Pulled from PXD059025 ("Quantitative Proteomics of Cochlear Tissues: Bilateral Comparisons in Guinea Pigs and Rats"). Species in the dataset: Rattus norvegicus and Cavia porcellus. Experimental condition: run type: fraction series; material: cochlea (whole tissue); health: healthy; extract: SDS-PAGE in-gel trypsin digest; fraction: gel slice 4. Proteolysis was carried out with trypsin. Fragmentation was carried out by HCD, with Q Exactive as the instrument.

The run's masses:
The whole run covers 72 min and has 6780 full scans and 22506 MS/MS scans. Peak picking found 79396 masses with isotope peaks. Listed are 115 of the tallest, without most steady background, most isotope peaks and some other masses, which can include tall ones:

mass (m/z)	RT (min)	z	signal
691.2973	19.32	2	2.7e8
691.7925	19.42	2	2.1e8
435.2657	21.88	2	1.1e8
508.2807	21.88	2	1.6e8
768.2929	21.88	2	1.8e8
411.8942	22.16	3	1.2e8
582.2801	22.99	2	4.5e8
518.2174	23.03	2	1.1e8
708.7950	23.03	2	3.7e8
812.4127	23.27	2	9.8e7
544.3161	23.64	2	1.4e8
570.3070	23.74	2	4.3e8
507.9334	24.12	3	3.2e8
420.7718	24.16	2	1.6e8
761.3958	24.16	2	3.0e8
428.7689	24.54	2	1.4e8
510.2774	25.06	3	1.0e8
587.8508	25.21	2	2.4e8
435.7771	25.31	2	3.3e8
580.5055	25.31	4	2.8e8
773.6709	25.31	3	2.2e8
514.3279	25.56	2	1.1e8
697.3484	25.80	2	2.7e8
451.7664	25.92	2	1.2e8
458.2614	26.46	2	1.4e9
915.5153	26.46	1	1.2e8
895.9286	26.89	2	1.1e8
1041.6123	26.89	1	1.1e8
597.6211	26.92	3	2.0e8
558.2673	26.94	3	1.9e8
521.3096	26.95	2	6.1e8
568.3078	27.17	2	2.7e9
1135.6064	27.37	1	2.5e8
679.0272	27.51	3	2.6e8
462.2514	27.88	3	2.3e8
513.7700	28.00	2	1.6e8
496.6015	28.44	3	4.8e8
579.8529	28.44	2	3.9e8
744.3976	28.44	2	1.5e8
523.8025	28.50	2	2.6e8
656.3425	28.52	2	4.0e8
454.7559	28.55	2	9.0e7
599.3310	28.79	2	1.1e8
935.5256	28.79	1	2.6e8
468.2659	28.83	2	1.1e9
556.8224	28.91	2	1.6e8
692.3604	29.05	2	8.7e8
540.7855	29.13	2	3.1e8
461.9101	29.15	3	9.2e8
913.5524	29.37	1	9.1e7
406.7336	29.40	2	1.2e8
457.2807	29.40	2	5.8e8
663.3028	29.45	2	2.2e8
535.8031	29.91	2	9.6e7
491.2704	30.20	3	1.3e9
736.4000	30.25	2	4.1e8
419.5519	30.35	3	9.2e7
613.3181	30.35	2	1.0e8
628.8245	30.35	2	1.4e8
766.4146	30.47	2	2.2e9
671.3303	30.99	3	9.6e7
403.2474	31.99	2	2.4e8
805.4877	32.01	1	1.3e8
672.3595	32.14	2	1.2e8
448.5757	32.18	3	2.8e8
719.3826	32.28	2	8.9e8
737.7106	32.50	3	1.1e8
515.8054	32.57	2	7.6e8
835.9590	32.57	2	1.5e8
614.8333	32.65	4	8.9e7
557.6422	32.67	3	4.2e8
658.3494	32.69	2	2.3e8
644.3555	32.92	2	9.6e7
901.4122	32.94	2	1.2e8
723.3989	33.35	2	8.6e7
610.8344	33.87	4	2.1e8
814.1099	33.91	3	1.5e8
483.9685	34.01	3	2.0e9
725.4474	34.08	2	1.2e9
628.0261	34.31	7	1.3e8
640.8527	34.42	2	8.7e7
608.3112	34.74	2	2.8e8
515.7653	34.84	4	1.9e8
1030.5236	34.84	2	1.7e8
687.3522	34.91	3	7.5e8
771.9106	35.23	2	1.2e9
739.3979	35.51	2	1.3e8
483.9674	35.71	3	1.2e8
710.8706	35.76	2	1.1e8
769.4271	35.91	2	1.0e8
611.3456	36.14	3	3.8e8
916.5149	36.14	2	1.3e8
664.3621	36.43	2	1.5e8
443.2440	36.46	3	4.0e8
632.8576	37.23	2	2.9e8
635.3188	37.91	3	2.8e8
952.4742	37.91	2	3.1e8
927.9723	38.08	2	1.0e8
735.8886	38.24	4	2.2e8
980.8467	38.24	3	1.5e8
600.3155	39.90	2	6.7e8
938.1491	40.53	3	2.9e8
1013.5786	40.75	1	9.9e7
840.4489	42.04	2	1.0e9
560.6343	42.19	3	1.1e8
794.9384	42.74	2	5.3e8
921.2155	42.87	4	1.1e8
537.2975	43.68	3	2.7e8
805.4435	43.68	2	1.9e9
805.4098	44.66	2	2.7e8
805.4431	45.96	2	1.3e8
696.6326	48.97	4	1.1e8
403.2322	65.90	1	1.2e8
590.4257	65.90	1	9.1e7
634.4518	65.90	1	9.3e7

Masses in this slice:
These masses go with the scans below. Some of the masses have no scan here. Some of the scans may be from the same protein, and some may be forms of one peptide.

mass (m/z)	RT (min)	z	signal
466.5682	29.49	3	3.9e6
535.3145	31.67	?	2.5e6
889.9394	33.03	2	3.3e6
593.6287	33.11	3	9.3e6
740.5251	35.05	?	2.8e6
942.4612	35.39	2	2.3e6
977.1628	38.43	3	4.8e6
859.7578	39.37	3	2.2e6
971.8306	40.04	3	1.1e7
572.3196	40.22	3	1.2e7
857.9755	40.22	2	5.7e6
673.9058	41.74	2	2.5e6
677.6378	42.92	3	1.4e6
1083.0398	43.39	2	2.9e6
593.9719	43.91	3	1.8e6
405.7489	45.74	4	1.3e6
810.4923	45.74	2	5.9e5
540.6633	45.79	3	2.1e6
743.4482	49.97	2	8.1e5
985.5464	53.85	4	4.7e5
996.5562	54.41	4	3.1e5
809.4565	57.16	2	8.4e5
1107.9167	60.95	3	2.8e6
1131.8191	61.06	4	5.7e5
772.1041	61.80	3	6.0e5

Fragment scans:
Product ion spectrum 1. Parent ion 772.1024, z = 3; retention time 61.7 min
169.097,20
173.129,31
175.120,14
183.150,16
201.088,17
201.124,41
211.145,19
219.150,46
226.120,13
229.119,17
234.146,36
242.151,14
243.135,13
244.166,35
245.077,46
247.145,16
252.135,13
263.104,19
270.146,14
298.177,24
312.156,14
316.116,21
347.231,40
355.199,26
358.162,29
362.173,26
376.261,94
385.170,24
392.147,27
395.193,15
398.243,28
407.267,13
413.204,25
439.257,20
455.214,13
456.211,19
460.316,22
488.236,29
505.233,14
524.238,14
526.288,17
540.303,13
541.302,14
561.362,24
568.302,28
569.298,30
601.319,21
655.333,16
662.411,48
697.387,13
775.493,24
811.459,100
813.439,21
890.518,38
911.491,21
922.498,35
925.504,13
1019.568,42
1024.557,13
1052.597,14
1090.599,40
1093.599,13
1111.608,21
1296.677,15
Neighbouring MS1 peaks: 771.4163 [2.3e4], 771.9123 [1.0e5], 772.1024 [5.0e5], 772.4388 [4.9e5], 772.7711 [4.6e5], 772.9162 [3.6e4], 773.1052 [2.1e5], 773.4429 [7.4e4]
Assigned peaks:
ion	m/z
y2 +SK	234.146
y3 +L	347.231
y4 +I	460.316
y5 +T	561.362
y6 +T	662.411
y7 +I	775.493
y8 +D	890.518
y9 +E	1019.568
y10 +A	1090.599
b2 +AP	169.097
b3 +T	270.146
b5 +AD	456.211
b6 +L	569.298
b7 +K	697.387
b9 +DV	911.491
b10 +L	1024.557
b11 +S	1111.608
b3-H2O	252.135
b11-H2O	1093.599
a3	242.151
a6	541.302
internal AED	316.116
internal EDI	358.162
internal PTAD	385.170
Putative IDs:
1. APTADLKDVLSLAEDITTILSK [99%]
Protein: Vitamin D-binding protein (GC, H0VTA4)
Another precursor seems to contribute: VFDELQPLIDEPK/2 at m/z 771.91, with y2 244.166, b2 247.145, b3 362.173, y4 488.236, y5 601.319, y7 811.459, y9 1052.597, y11 1296.677

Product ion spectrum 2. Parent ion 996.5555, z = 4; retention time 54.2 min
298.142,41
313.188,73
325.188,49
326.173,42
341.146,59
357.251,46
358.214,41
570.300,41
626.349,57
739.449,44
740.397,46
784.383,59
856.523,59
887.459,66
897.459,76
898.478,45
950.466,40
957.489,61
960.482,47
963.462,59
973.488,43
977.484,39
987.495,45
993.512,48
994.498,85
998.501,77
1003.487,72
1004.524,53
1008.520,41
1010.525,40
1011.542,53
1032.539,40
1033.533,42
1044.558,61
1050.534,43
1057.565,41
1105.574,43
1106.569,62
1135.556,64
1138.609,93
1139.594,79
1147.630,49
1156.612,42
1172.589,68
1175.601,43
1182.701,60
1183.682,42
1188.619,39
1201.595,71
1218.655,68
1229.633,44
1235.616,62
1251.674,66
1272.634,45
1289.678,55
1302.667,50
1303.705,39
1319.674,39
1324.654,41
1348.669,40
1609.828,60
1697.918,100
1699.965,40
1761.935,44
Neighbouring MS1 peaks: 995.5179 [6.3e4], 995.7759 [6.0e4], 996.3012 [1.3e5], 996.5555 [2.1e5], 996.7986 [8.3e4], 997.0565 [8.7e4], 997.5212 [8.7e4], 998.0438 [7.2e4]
Assigned peaks:
ion	m/z
y8	856.523
y10 +YQ	1147.630
y16	1761.935
b6	784.383
b7 +L	897.459
b8 +L	1010.525
b9 +Q	1138.609
b10 +L	1251.674
b10++	626.349
b31++	1697.918
b8-NH3	993.512
Putative IDs:
1. SRWPQELLQLLGSVSPNSVKPEM(ox)VAAYQGVLVELAR picked at isotope +2 [35%]
2. SRWPQELLQLLGSVSPNSVKP(ox)EMVAAYQGVLVELAR picked at isotope +2 [15%]
The doubt is over which residue is modified.
Protein: Neurochondrin (NCDN, H0VUV9), if the peptide is right

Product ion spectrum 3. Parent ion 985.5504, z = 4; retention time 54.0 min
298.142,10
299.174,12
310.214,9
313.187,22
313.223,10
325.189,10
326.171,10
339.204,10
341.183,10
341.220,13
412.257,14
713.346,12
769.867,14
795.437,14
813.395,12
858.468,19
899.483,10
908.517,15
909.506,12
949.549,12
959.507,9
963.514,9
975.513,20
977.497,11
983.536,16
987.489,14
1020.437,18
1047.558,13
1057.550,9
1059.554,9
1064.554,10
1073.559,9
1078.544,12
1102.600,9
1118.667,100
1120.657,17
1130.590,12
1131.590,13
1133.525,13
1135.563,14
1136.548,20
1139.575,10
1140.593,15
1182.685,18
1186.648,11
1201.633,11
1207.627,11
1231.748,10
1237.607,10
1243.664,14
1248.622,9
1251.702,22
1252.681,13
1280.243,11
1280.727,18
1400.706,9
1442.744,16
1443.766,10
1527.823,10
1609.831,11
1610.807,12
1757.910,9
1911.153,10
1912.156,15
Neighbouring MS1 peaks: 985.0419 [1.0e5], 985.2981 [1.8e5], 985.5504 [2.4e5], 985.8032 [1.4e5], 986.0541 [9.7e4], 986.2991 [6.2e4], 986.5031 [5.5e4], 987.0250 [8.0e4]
Assigned peaks:
ion	m/z
y7	795.437
y8 +L	908.517
y10 +PI	1118.667
y11 +I	1231.748
y17	1911.153
y23++	1280.243
b4	341.220
b5 +A	412.257
a4	313.223
internal PQV	325.189
y17 M+1	1912.156
Putative IDs:
1. ALGVALLAC(cam)FC(cam)SDPELATHPQVLNKIPILSTFLTAR picked at isotope +2 [60%]
Protein: Neurochondrin (NCDN, H0VUV9), if the peptide is right

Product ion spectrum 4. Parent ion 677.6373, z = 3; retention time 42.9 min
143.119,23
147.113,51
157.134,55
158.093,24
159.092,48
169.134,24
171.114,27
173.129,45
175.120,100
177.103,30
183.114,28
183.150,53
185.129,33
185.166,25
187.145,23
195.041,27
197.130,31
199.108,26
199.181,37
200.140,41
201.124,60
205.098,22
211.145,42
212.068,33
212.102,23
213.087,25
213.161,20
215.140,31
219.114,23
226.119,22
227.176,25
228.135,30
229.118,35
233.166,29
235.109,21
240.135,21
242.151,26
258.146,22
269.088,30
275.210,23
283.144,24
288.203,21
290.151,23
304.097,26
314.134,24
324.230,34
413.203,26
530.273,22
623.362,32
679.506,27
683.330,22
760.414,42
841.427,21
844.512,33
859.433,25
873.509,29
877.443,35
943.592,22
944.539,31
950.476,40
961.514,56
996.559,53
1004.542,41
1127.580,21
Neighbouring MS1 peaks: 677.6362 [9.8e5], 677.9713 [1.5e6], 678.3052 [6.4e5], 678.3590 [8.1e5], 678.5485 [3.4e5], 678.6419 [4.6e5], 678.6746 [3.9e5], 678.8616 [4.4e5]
Assigned peaks: no assignments
Putative IDs: no confident match

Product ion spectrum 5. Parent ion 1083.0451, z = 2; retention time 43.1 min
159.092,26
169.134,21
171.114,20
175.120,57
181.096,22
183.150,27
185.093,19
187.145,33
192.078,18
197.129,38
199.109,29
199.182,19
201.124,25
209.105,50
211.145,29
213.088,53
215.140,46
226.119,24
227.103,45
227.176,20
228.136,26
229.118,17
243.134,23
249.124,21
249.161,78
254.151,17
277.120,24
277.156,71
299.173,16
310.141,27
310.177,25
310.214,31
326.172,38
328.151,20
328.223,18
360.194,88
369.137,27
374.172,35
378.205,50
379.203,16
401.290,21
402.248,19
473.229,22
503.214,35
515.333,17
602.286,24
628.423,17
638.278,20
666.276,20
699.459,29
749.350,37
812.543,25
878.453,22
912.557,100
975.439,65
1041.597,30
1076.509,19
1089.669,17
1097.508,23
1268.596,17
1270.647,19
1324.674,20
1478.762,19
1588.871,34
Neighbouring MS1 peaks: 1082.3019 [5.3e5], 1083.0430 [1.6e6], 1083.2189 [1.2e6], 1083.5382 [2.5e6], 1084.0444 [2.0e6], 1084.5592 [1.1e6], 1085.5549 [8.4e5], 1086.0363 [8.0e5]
Assigned peaks:
ion	m/z
y2 +YK	310.177
y4 +EY	602.286
y5 +F	749.350
y7 +PE	975.439
y8 +T	1076.509
b2 +YL	277.156
b3 +T	378.205
b3-H2O	360.194
b11-NH3	1270.647
a2	249.161
internal LNA	299.173
internal TPE-H2O	310.141
internal LTL-H2O	310.214
internal TPE	328.151
internal LTL	328.223
internal PEF	374.172
internal PEFE	503.214
internal PEFEY	666.276
imm(W)	159.092
Putative IDs:
1. YLTLLNAWNTPEFEYYK [90%]
Protein: Choline transporter-like protein 2 (SLC44A2, Q810F1)

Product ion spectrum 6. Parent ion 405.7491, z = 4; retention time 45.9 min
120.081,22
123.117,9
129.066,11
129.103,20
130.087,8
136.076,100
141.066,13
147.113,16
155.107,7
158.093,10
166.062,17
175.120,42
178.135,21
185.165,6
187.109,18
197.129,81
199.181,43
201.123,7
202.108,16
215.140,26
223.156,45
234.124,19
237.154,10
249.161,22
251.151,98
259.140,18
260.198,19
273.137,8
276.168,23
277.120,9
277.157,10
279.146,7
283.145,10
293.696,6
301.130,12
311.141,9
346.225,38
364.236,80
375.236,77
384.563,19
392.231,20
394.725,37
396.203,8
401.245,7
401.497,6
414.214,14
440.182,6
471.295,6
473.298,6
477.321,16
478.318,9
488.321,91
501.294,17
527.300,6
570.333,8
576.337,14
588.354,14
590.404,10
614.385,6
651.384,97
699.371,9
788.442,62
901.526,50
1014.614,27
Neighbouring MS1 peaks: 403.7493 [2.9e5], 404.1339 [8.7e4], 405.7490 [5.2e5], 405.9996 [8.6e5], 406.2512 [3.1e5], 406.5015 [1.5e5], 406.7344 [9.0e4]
Assigned peaks:
ion	m/z
y1 +R	175.120
y2 +T	276.168
y3 +V	375.236
y4 +L	488.321
y5 +Y	651.384
y6 +H	788.442
y6++	394.725
y7 +I	901.526
y8 +L	1014.614
y9++ +H	576.337
y9+++	384.563
y1-NH3	158.093
y2-NH3	259.140
y4-NH3	471.295
b5-H2O	588.354
a2	215.140
prec-H2O++++	401.245
prec-NH3++++	401.497
internal VT	201.123
internal LH-CO	223.156
internal YL-CO	249.161
internal LH	251.151
internal HY-CO	273.137
internal YL	277.157
internal HY	301.130
internal LLH	364.236
internal IHY	414.214
internal LLLH	477.321
internal HLIH	501.294
internal LIHY	527.300
imm(Y)	136.076
Putative IDs:
1. ELLLHLIHYLVTR [99%]
Protein: Carboxypeptidase M (CPM, H0V2X2)

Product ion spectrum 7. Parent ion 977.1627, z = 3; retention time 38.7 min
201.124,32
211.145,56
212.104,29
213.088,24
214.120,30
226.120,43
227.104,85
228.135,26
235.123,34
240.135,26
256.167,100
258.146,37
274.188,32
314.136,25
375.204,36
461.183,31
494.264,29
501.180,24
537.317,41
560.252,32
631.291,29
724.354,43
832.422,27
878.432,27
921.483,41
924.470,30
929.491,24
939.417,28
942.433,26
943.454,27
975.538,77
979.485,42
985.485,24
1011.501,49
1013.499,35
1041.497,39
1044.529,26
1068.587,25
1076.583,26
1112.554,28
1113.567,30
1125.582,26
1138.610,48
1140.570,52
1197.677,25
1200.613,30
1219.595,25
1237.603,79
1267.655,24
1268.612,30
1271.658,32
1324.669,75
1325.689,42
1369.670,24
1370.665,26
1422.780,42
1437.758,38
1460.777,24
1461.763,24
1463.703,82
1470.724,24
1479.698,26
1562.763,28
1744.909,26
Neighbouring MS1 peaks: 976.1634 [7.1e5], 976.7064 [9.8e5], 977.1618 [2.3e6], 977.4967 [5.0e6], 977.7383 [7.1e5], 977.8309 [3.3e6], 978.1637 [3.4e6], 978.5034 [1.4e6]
Assigned peaks:
ion	m/z
y4	494.264
y6 +TE	724.354
y8 +SL	924.470
y9 +S	1011.501
y11 +PE	1237.603
y13 +PE	1463.703
y14 +V	1562.763
b3 +AAL	256.167
y2-H2O	258.146
y11-H2O	1219.595
b12-H2O	1113.567
internal PES	314.136
Putative IDs:
1. AALAGGTTM(ox)IIDHVVPEPESSLTEAFEK [90%]
Protein: Dihydropyrimidinase like 3 (DPYSL3, H0VBB2)

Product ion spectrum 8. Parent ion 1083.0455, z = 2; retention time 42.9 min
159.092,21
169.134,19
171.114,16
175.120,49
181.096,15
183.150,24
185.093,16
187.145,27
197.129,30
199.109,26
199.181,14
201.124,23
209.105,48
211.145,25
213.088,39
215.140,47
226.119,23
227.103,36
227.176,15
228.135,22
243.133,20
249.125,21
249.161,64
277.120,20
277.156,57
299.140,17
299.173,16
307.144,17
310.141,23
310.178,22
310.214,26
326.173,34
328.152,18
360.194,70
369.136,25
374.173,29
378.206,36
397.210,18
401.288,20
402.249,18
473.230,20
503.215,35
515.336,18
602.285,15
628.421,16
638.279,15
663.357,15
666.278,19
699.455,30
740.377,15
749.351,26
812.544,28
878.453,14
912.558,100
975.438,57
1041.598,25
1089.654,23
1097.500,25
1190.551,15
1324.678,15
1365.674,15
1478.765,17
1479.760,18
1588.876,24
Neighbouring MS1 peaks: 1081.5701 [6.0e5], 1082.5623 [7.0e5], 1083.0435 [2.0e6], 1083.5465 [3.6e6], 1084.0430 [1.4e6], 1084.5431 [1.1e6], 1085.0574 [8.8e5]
Same precursor as scan 5 and at about the same time. Recurring here: that scan's b2, b3, y2, y4, y5 and y7.
Assigned peaks:
ion	m/z
y2 +YK	310.178
y3 +Y	473.230
y4 +E	602.285
y5 +F	749.351
y7 +PE	975.438
y9 +NT	1190.551
b2 +YL	277.156
b3 +T	378.206
b3-H2O	360.194
a2	249.161
internal LNA	299.173
internal TPE-H2O	310.141
internal TPE	328.152
internal PEF	374.173
internal PEFE	503.215
internal PEFEY	666.278
imm(W)	159.092
Putative IDs:
1. YLTLLNAWNTPEFEYYK [99%]
Protein: Choline transporter-like protein 2 (SLC44A2, Q810F1)

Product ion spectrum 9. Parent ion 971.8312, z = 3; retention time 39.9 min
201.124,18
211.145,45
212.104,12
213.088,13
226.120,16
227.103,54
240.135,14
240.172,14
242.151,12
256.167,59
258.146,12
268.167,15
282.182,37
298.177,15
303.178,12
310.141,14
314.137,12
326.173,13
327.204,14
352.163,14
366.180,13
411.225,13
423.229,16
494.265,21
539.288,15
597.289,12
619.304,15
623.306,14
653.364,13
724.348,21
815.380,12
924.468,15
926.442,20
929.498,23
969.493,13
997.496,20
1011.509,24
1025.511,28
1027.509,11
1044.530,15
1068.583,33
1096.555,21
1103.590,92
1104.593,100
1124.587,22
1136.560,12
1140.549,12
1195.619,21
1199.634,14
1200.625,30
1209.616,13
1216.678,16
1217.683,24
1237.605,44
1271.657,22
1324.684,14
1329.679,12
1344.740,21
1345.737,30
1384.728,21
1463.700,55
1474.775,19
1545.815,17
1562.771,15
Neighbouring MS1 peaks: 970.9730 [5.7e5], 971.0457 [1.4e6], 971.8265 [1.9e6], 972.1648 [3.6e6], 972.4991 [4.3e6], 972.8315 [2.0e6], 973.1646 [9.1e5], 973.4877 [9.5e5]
Relative to scan 7, the neutral mass is about 15.99 Da lighter. Shared peaks include that scan's b3, y4, y6, y8, y9, y11, y13 and y14.
Assigned peaks:
ion	m/z
y3 +FEK	423.229
y4 +A	494.265
y5 +E	623.306
y6 +T	724.348
y8 +SL	924.468
y9 +S	1011.509
y10 +E	1140.549
y11 +P	1237.605
y11++	619.304
y13 +PE	1463.700
y14 +V	1562.771
b3 +AAL	256.167
b4 +A	327.204
y2-H2O	258.146
internal LAG	242.151
internal PES	314.137
internal VPE	326.173
internal DHV	352.163
internal IDH	366.180
Putative IDs:
1. AALAGGTTMIIDHVVPEPESSLTEAFEK [90%]
Protein: Dihydropyrimidinase like 3 (DPYSL3, H0VBB2)

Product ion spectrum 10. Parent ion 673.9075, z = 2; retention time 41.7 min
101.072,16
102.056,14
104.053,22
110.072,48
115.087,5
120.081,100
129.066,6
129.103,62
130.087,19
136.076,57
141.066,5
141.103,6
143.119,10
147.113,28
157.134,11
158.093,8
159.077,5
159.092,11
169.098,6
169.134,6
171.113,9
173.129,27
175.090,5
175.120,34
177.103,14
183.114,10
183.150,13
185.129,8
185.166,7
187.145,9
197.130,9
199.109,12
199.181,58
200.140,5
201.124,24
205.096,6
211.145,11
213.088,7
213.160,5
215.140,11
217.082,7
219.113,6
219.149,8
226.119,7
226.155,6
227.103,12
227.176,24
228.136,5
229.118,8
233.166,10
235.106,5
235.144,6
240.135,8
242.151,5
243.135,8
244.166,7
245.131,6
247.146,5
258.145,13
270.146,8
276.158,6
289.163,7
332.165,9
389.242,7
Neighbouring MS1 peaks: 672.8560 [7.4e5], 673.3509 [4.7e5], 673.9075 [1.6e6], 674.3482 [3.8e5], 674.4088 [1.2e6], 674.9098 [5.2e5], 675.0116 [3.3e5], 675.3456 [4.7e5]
Assigned peaks:
ion	m/z
y1 +K	147.113
y2 +E	276.158
y3 +L	389.242
b2 +LL	227.176
y1-H2O	129.103
y1-NH3	130.087
y2-H2O	258.145
a2	199.181
imm(E)	102.056
imm(M)	104.053
Putative IDs:
1. LLSSLSMLLLEK [90%]
Protein: Triokinase/FMN cyclase (TKFC, H0VFU0)

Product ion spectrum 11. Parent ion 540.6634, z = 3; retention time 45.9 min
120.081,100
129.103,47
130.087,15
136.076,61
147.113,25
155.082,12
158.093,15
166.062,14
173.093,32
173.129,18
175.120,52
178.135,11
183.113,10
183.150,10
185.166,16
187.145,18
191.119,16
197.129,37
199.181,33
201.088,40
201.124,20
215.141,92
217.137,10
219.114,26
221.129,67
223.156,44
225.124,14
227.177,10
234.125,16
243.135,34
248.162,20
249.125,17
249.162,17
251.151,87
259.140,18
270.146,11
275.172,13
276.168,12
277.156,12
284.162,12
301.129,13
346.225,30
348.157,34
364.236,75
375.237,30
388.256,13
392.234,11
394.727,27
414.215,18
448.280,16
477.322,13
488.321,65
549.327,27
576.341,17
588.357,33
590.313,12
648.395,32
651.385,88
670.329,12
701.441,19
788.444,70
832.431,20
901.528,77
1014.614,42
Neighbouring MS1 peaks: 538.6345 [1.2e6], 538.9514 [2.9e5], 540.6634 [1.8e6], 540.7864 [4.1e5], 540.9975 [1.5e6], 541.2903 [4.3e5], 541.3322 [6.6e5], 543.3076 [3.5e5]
The same neutral mass as scan 6, at another charge and at about the same time. Shared peaks include that scan's y3, y4, y5, y6, y6++, y7, y8 and y9++.
Assigned peaks:
ion	m/z
y1 +R	175.120
y2 +T	276.168
y3 +V	375.237
y4 +L	488.321
y5 +Y	651.385
y6 +H	788.444
y6++	394.727
y7 +I	901.528
y8 +L	1014.614
y9++ +H	576.341
b2 +EL	243.135
y1-NH3	158.093
y2-NH3	259.140
b2-H2O	225.124
b5-H2O	588.357
b6-H2O	701.441
a2	215.141
internal LLH	364.236
internal IHY	414.215
internal LLLH	477.322
imm(Y)	136.076
Putative IDs:
1. ELLLHLIHYLVTR [99%]
Protein: Carboxypeptidase M (CPM, H0V2X2)

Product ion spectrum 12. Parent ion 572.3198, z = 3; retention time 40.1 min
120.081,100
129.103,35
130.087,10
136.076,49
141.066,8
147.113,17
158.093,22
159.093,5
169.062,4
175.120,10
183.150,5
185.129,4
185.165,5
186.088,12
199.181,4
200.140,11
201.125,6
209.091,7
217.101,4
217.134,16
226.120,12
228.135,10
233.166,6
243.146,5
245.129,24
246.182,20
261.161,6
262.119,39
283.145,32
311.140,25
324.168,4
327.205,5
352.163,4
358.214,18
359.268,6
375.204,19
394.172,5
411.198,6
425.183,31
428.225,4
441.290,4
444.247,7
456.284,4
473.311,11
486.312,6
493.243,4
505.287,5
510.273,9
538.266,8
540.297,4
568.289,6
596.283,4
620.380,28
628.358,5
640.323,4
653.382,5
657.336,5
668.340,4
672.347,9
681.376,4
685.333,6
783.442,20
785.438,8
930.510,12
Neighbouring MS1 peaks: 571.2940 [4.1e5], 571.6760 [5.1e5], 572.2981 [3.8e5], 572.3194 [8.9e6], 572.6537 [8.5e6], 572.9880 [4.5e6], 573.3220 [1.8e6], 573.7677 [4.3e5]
Assigned peaks:
ion	m/z
y1 +K	147.113
y2 +V	246.182
y3 +I	359.268
y4 +N	473.311
y5 +F	620.380
y6 +Y	783.442
y7 +F	930.510
b2 +NA	186.088
b4 +NK	428.225
b6 +PF	672.347
b7 +L	785.438
y1-H2O	129.103
y1-NH3	130.087
y4-NH3	456.284
b2-NH3	169.062
b4-NH3	411.198
a2	158.093
internal NI-CO	200.140
internal PF-CO	217.134
internal NI	228.135
internal FL-CO	233.166
internal NK	243.146
internal PF	245.129
internal FL	261.161
internal FN	262.119
internal FY-CO	283.145
internal FY	311.140
internal NIV	327.205
internal PFL	358.214
internal FNI	375.204
internal YFN	425.183
internal KPFL	486.312
internal PFLF	505.287
internal YFNI	538.266
imm(F)	120.081
imm(Y)	136.076
Putative IDs:
1. NANKPFLFYFNIVK [99%]
Protein: Choline transporter-like protein 2 (SLC44A2, Q810F1)

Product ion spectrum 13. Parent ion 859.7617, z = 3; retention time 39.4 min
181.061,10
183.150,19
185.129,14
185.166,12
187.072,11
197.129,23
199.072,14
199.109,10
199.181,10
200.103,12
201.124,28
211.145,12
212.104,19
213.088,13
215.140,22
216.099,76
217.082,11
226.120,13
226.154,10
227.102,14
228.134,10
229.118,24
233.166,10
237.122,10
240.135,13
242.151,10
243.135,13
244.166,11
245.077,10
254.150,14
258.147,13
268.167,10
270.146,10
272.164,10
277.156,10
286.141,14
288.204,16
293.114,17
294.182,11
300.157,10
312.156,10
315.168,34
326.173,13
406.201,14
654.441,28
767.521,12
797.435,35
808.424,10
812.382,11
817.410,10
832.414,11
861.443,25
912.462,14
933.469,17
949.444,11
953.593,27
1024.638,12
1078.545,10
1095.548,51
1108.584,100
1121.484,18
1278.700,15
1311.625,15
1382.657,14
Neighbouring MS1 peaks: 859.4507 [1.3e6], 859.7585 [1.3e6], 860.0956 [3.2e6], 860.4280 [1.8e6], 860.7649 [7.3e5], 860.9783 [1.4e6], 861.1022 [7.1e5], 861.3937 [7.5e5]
Assigned peaks:
ion	m/z
y9	1095.548
y11 +SE	1311.625
y12 +A	1382.657
b2 +TN	216.099
b3 +V	315.168
b2-NH3	199.072
Putative IDs:
1. TNVLYELAQYASEPSEQEQLHK [60%]
Protein: NADPH--cytochrome P450 reductase (Por, P37039), if the peptide is right

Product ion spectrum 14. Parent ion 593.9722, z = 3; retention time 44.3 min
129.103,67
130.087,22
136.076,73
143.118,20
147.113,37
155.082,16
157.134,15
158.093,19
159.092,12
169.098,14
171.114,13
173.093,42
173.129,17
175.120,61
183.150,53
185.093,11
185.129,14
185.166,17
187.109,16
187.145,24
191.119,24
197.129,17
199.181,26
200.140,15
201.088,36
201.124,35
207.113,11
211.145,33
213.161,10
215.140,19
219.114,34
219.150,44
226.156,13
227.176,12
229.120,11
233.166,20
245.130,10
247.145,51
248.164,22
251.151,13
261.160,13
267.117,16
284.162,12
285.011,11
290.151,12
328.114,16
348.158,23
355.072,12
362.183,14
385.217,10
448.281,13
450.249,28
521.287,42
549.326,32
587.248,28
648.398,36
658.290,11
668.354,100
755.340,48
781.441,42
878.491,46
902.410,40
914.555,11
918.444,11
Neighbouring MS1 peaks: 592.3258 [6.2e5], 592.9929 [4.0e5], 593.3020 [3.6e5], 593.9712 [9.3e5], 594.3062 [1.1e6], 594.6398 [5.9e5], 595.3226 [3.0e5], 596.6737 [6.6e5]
Assigned peaks:
ion	m/z
y1 +R	175.120
y4 +AFG	450.249
y5 +A	521.287
y6 +F	668.354
y7 +L	781.441
y8 +P	878.491
b2 +KP	226.156
b5 +DDM	587.248
b7 +PA	755.340
b8 +F	902.410
y1-NH3	158.093
y3-NH3	362.183
internal FAA	290.151
internal PDD	328.114
Putative IDs:
1. KPDDMPAFPLFAAFGR [99%]
Protein: Choline transporter-like protein 2 (SLC44A2, Q810F1)

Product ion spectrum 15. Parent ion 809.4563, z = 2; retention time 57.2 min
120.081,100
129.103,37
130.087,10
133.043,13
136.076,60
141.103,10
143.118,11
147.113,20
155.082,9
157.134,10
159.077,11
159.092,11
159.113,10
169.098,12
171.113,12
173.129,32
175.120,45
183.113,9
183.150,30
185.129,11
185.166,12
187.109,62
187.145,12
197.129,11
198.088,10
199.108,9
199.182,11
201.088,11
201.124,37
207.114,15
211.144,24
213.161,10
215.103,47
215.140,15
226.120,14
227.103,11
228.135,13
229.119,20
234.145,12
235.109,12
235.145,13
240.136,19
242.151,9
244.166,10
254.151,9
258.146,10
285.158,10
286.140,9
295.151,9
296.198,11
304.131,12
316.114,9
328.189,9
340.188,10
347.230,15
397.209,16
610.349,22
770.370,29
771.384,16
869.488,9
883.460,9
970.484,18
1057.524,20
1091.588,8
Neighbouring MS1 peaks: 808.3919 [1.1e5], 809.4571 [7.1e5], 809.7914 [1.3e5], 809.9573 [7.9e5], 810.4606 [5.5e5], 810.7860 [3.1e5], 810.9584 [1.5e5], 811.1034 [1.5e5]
Relative to scan 1, this peptide measures about 696.39 Da lighter. Shared peaks include scan 1's y2 and y3. Shifted by that mass: that scan's b9 to 215.103 (b2 here).
Assigned peaks:
ion	m/z
y1 +K	147.113
y2 +S	234.145
y3 +L	347.230
b2 +DV	215.103
b3 +L	328.189
y1-H2O	129.103
y1-NH3	130.087
b4-H2O	397.209
a2	187.109
Putative IDs:
1. DVLSLAEDITTILSK [90%]
Protein: Vitamin D-binding protein (GC, H0VTA4)

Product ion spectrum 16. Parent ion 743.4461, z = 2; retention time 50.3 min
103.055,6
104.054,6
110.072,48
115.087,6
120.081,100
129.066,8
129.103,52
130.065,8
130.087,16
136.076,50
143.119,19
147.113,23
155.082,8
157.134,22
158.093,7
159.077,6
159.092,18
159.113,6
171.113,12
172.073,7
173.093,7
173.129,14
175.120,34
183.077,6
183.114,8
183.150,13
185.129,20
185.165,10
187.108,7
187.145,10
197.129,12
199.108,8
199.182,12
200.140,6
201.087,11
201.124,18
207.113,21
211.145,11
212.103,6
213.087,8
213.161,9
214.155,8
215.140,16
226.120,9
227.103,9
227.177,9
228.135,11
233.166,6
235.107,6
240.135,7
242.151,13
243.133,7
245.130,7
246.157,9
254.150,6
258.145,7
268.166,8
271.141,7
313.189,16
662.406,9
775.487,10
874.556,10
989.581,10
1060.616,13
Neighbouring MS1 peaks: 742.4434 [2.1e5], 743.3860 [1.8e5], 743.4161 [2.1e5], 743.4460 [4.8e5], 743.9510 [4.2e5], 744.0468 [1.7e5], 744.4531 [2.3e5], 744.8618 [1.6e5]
Assigned peaks:
ion	m/z
y1 +R	175.120
y2 +A	246.157
y6	662.406
y7 +I	775.487
y8 +V	874.556
y9 +D	989.581
y10 +A	1060.616
b2 +AL	185.129
b3 +Q	313.189
y1-NH3	158.093
a2	157.134
imm(F)	120.081
Putative IDs:
1. ALQLADVIVLFGAR [99%]
Protein: 2-hydroxyacyl-CoA lyase 1 (HACL1, A0A286XJM6)

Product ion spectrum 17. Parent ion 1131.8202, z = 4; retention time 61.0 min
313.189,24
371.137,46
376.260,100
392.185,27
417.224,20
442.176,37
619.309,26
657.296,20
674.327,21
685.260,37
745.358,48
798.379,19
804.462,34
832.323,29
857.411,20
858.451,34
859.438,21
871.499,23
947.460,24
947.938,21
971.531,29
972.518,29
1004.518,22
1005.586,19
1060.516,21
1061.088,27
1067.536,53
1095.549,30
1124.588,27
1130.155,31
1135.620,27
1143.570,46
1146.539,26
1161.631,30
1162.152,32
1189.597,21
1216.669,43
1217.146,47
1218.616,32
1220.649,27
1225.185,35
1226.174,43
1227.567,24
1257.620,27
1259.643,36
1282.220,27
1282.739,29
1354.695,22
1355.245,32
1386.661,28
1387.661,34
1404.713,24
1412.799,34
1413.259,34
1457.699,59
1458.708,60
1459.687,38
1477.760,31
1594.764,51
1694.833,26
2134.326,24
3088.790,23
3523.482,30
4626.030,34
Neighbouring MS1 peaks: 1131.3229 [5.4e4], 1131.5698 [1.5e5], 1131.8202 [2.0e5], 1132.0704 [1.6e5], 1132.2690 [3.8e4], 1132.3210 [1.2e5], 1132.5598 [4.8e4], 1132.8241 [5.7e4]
Assigned peaks:
ion	m/z
y3 +QNR	417.224
y5 +QE	674.327
y6 +A	745.358
y7 +I	858.451
y8 +I	971.531
y10 +GD	1143.570
y11 +N	1257.620
y12 +E	1386.661
y13 +A	1457.699
y14 +H	1594.764
y20++	1067.536
b3 +DLY	392.185
b5 +QV	619.309
y5-NH3	657.296
b10-NH3	1146.539
internal IAQ	313.189
y12 M+1	1387.661
y13 M+1	1458.708
Putative IDs:
1. DLYQVSNTELYEIFTC(cam)LGELGAIAQVHAENGDIIAQEQNR picked at isotope +2 [70%]
2. DLYQVSN(deam)TELYEIFTC(cam)LGELGAIAQVHAENGDIIAQEQNR picked at isotope +1 [20%]
Deamidation and a 13C precursor both add about 1 Da.
Protein: Dihydropyrimidinase like 3 (DPYSL3, H0VBB2)

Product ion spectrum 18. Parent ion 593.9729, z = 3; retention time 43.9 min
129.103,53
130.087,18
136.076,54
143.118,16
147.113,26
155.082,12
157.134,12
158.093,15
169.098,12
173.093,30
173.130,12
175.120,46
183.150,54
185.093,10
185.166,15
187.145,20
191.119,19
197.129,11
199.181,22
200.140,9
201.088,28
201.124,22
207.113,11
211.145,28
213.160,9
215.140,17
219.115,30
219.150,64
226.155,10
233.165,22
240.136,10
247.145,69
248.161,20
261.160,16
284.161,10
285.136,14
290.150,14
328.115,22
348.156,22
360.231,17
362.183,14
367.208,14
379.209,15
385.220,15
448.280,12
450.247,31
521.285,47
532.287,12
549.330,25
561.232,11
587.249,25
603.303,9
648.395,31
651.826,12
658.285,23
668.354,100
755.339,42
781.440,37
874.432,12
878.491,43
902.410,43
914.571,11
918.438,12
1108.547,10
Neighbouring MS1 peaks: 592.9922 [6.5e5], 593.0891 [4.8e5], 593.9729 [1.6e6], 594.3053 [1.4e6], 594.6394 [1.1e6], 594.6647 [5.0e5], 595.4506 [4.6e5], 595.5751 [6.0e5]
The same precursor as scan 14 and at about the same time. Recurring here: that scan's b7, b8, y1, y4, y5, y6, y7 and y8.
Assigned peaks:
ion	m/z
y1 +R	175.120
y3 +FG	379.209
y4 +A	450.247
y5 +A	521.285
y6 +F	668.354
y7 +L	781.440
y8 +P	878.491
b2 +KP	226.155
b5 +DDM	587.249
b7 +PA	755.339
b8 +F	902.410
y1-NH3	158.093
y3-NH3	362.183
internal FAA	290.150
internal PDD	328.115
Putative IDs:
1. KPDDMPAFPLFAAFGR [99%]
Protein: Choline transporter-like protein 2 (SLC44A2, Q810F1)

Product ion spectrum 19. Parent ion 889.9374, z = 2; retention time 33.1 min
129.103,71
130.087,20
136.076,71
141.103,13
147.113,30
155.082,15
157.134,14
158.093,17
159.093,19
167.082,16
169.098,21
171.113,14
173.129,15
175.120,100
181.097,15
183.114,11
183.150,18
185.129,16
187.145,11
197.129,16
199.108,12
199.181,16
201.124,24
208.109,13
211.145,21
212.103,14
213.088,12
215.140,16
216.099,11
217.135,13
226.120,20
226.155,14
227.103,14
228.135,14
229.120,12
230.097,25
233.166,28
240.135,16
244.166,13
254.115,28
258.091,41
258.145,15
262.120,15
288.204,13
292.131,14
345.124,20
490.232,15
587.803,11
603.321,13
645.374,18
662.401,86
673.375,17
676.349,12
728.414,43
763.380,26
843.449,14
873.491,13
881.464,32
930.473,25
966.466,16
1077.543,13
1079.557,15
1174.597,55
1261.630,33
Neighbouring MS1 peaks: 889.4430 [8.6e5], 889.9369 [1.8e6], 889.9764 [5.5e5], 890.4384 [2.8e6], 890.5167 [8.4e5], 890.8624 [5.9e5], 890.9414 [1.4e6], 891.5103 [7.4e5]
Assigned peaks:
ion	m/z
y1 +R	175.120
y5	728.414
y6 +D	843.449
y7 +S	930.473
y8 +F	1077.543
y9 +P	1174.597
y9++	587.803
y10 +S	1261.630
y1-NH3	158.093
a2	233.166
internal PC(cam)S	345.124
imm(Y)	136.076
Putative IDs:
1. FIPC(cam)SPFSDYVYKR [99%]
Protein: Dihydropyrimidinase like 3 (DPYSL3, H0VBB2)

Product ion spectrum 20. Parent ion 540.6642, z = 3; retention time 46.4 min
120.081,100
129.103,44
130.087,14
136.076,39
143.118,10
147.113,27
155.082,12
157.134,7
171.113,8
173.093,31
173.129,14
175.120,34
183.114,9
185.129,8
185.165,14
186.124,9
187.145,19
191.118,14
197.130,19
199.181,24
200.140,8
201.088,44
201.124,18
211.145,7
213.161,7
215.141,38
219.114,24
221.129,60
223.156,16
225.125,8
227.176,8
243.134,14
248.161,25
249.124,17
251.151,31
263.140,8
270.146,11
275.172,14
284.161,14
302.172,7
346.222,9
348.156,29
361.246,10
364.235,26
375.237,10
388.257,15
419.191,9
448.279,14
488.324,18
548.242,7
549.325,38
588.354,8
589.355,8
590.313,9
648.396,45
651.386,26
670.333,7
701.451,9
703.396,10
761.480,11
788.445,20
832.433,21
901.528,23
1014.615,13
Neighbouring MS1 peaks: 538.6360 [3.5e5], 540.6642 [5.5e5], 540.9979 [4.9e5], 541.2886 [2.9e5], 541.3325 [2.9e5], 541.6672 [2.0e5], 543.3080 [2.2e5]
The same precursor as scan 11 and at about the same time. Recurring here: that scan's b2, y1, y3, y4, y5, y6, y7 and y8.
Assigned peaks:
ion	m/z
y1 +R	175.120
y3 +VT	375.237
y4 +L	488.324
y5 +Y	651.386
y6 +H	788.445
y7 +I	901.528
y8 +L	1014.615
b2 +EL	243.134
b2-H2O	225.125
b5-H2O	588.354
a2	215.141
internal LLH	364.235
imm(Y)	136.076
Putative IDs:
1. ELLLHLIHYLVTR [99%]
Protein: Carboxypeptidase M (CPM, H0V2X2)

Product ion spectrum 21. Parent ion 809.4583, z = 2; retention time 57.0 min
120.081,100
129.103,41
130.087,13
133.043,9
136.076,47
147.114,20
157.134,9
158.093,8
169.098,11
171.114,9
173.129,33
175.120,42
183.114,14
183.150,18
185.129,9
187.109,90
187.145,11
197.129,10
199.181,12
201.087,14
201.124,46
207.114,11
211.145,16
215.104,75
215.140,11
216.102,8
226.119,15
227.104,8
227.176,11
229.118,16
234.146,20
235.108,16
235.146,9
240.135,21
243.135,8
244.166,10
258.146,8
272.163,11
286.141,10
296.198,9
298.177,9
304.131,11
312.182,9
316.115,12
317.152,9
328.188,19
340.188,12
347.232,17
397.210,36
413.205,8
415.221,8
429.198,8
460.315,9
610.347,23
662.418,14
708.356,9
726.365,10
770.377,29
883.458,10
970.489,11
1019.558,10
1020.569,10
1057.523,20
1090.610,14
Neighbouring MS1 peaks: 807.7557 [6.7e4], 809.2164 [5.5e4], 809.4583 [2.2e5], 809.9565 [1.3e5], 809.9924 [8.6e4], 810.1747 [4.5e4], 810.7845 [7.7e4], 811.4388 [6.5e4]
The same precursor as scan 15 and at about the same time. Shared peaks include scan 15's b2, b3, y1, y2 and y3.
Assigned peaks:
ion	m/z
y1 +K	147.114
y2 +S	234.146
y3 +L	347.232
y4 +I	460.315
y6 +TT	662.418
y9 +EDI	1019.558
y10 +A	1090.610
b2 +DV	215.104
b3 +L	328.188
b4 +S	415.221
y1-H2O	129.103
y1-NH3	130.087
b4-H2O	397.210
a2	187.109
internal SLA	272.163
internal AED	316.115
internal LAED	429.198
y9 M+1	1020.569
Putative IDs:
1. DVLSLAEDITTILSK [99%]
Protein: Vitamin D-binding protein (GC, H0VTA4)

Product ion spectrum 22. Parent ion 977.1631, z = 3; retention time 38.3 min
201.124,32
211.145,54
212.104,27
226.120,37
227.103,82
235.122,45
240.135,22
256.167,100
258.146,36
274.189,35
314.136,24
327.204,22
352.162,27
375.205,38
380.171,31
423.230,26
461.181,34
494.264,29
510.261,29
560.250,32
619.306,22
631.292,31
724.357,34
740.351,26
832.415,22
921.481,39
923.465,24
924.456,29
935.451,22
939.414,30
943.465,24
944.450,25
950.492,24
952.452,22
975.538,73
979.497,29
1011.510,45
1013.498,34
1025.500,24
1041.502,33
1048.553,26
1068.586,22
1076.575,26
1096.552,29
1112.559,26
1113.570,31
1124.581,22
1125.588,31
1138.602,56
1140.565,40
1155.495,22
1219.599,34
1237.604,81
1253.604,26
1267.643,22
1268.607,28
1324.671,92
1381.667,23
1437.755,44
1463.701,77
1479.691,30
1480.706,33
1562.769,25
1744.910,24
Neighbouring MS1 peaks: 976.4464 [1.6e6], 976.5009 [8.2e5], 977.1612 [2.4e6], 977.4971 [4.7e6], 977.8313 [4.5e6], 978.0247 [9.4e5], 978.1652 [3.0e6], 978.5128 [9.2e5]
The same precursor as scan 7 and at about the same time. The peaks in common include scan 7's b3, y4, y6, y9, y11, y13 and y14.
Assigned peaks:
ion	m/z
y3 +FEK	423.230
y4 +A	494.264
y6 +TE	724.357
y9 +SSL	1011.510
y10 +E	1140.565
y11 +P	1237.604
y11++	619.306
y13 +PE	1463.701
y14 +V	1562.769
b3 +AAL	256.167
b4 +A	327.204
y2-H2O	258.146
y11-H2O	1219.599
b12-H2O	1113.570
internal PES	314.136
internal DHV	352.162
Putative IDs:
1. AALAGGTTM(ox)IIDHVVPEPESSLTEAFEK [90%]
Protein: Dihydropyrimidinase like 3 (DPYSL3, H0VBB2)

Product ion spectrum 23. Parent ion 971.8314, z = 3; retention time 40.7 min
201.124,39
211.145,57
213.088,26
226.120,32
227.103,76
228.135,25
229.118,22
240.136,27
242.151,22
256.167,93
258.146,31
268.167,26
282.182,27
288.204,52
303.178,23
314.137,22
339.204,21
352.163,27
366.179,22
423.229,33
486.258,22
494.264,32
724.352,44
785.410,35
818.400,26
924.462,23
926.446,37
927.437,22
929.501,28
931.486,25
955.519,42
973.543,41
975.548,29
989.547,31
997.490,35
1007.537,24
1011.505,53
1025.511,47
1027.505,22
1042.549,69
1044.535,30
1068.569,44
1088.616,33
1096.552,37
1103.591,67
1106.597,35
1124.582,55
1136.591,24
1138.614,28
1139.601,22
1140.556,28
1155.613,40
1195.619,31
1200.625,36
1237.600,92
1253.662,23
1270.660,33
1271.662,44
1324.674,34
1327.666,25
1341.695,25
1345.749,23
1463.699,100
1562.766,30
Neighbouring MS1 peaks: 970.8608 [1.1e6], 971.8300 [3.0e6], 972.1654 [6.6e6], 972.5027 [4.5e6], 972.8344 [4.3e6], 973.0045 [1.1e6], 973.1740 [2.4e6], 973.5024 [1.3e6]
Same precursor as scan 9. Shared peaks include scan 9's y3, y4, y6, y9, y10, y11, y13 and y14.
Assigned peaks:
ion	m/z
y3 +FEK	423.229
y4 +A	494.264
y6 +TE	724.352
y9 +SSL	1011.505
y10 +E	1140.556
y11 +P	1237.600
y13 +PE	1463.699
y14 +V	1562.766
b3 +AAL	256.167
y2-H2O	258.146
internal LAG	242.151
internal PES	314.137
internal DHV	352.163
internal IDH	366.179
Putative IDs:
1. AALAGGTTMIIDHVVPEPESSLTEAFEK [90%]
Protein: Dihydropyrimidinase like 3 (DPYSL3, H0VBB2)

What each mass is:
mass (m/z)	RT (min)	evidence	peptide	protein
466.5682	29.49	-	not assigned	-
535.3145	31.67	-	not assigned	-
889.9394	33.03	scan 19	FIPC(cam)SPFSDYVYKR	DPYSL3
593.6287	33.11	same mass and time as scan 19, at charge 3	FIPC(cam)SPFSDYVYKR	DPYSL3
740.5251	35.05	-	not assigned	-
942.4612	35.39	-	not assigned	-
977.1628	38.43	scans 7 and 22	AALAGGTTM(ox)IIDHVVPEPESSLTEAFEK	DPYSL3
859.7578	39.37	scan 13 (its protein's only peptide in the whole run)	TNVLYELAQYASEPSEQEQLHK (uncertain)	Por, if the peptide is right (rests on one peptide)
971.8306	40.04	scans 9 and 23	AALAGGTTMIIDHVVPEPESSLTEAFEK	DPYSL3
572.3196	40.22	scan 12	NANKPFLFYFNIVK	SLC44A2
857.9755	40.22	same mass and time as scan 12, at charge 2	NANKPFLFYFNIVK	SLC44A2
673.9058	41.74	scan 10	LLSSLSMLLLEK	TKFC
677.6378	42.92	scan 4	not assigned	-
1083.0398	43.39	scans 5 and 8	YLTLLNAWNTPEFEYYK	SLC44A2
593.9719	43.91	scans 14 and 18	KPDDMPAFPLFAAFGR	SLC44A2
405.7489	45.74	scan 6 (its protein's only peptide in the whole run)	ELLLHLIHYLVTR	CPM (rests on one peptide)
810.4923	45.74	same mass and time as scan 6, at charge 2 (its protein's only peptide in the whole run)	ELLLHLIHYLVTR	CPM (rests on one peptide)
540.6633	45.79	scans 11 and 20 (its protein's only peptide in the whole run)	ELLLHLIHYLVTR	CPM (rests on one peptide)
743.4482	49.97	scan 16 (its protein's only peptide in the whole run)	ALQLADVIVLFGAR	HACL1 (rests on one peptide)
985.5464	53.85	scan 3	ALGVALLAC(cam)FC(cam)SDPELATHPQVLNKIPILSTFLTAR picked at isotope +2 (uncertain)	NCDN, if the peptide is right
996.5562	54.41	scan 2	SRWPQELLQLLGSVSPNSVKPEM(ox)VAAYQGVLVELAR picked at isotope +2 (only a guess)	NCDN, if the peptide is right
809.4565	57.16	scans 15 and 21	DVLSLAEDITTILSK	Vitamin D-binding protein (H0VTA4)
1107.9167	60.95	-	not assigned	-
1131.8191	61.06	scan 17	DLYQVSNTELYEIFTC(cam)LGELGAIAQVHAENGDIIAQEQNR picked at isotope +2 (uncertain)	DPYSL3
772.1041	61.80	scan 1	APTADLKDVLSLAEDITTILSK	Vitamin D-binding protein (H0VTA4)

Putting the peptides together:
- Scans 1, 15 and 21: 2 peptides of Vitamin D-binding protein (GC, H0VTA4). These scans cover residues 243-264 of its 476 residues.
- Scans 5, 8, 12, 14 and 18: 3 peptides of Choline transporter-like protein 2 (SLC44A2, Q810F1). These scans cover residues 79-92, 118-134 and 480-495 of its 705 residues.
- Scans 7, 9, 17, 19, 22 and 23: 3 peptides of Dihydropyrimidinase like 3 (DPYSL3, H0VBB2). These scans cover residues 209-236, 286-325 and 582-595 of its 684 residues.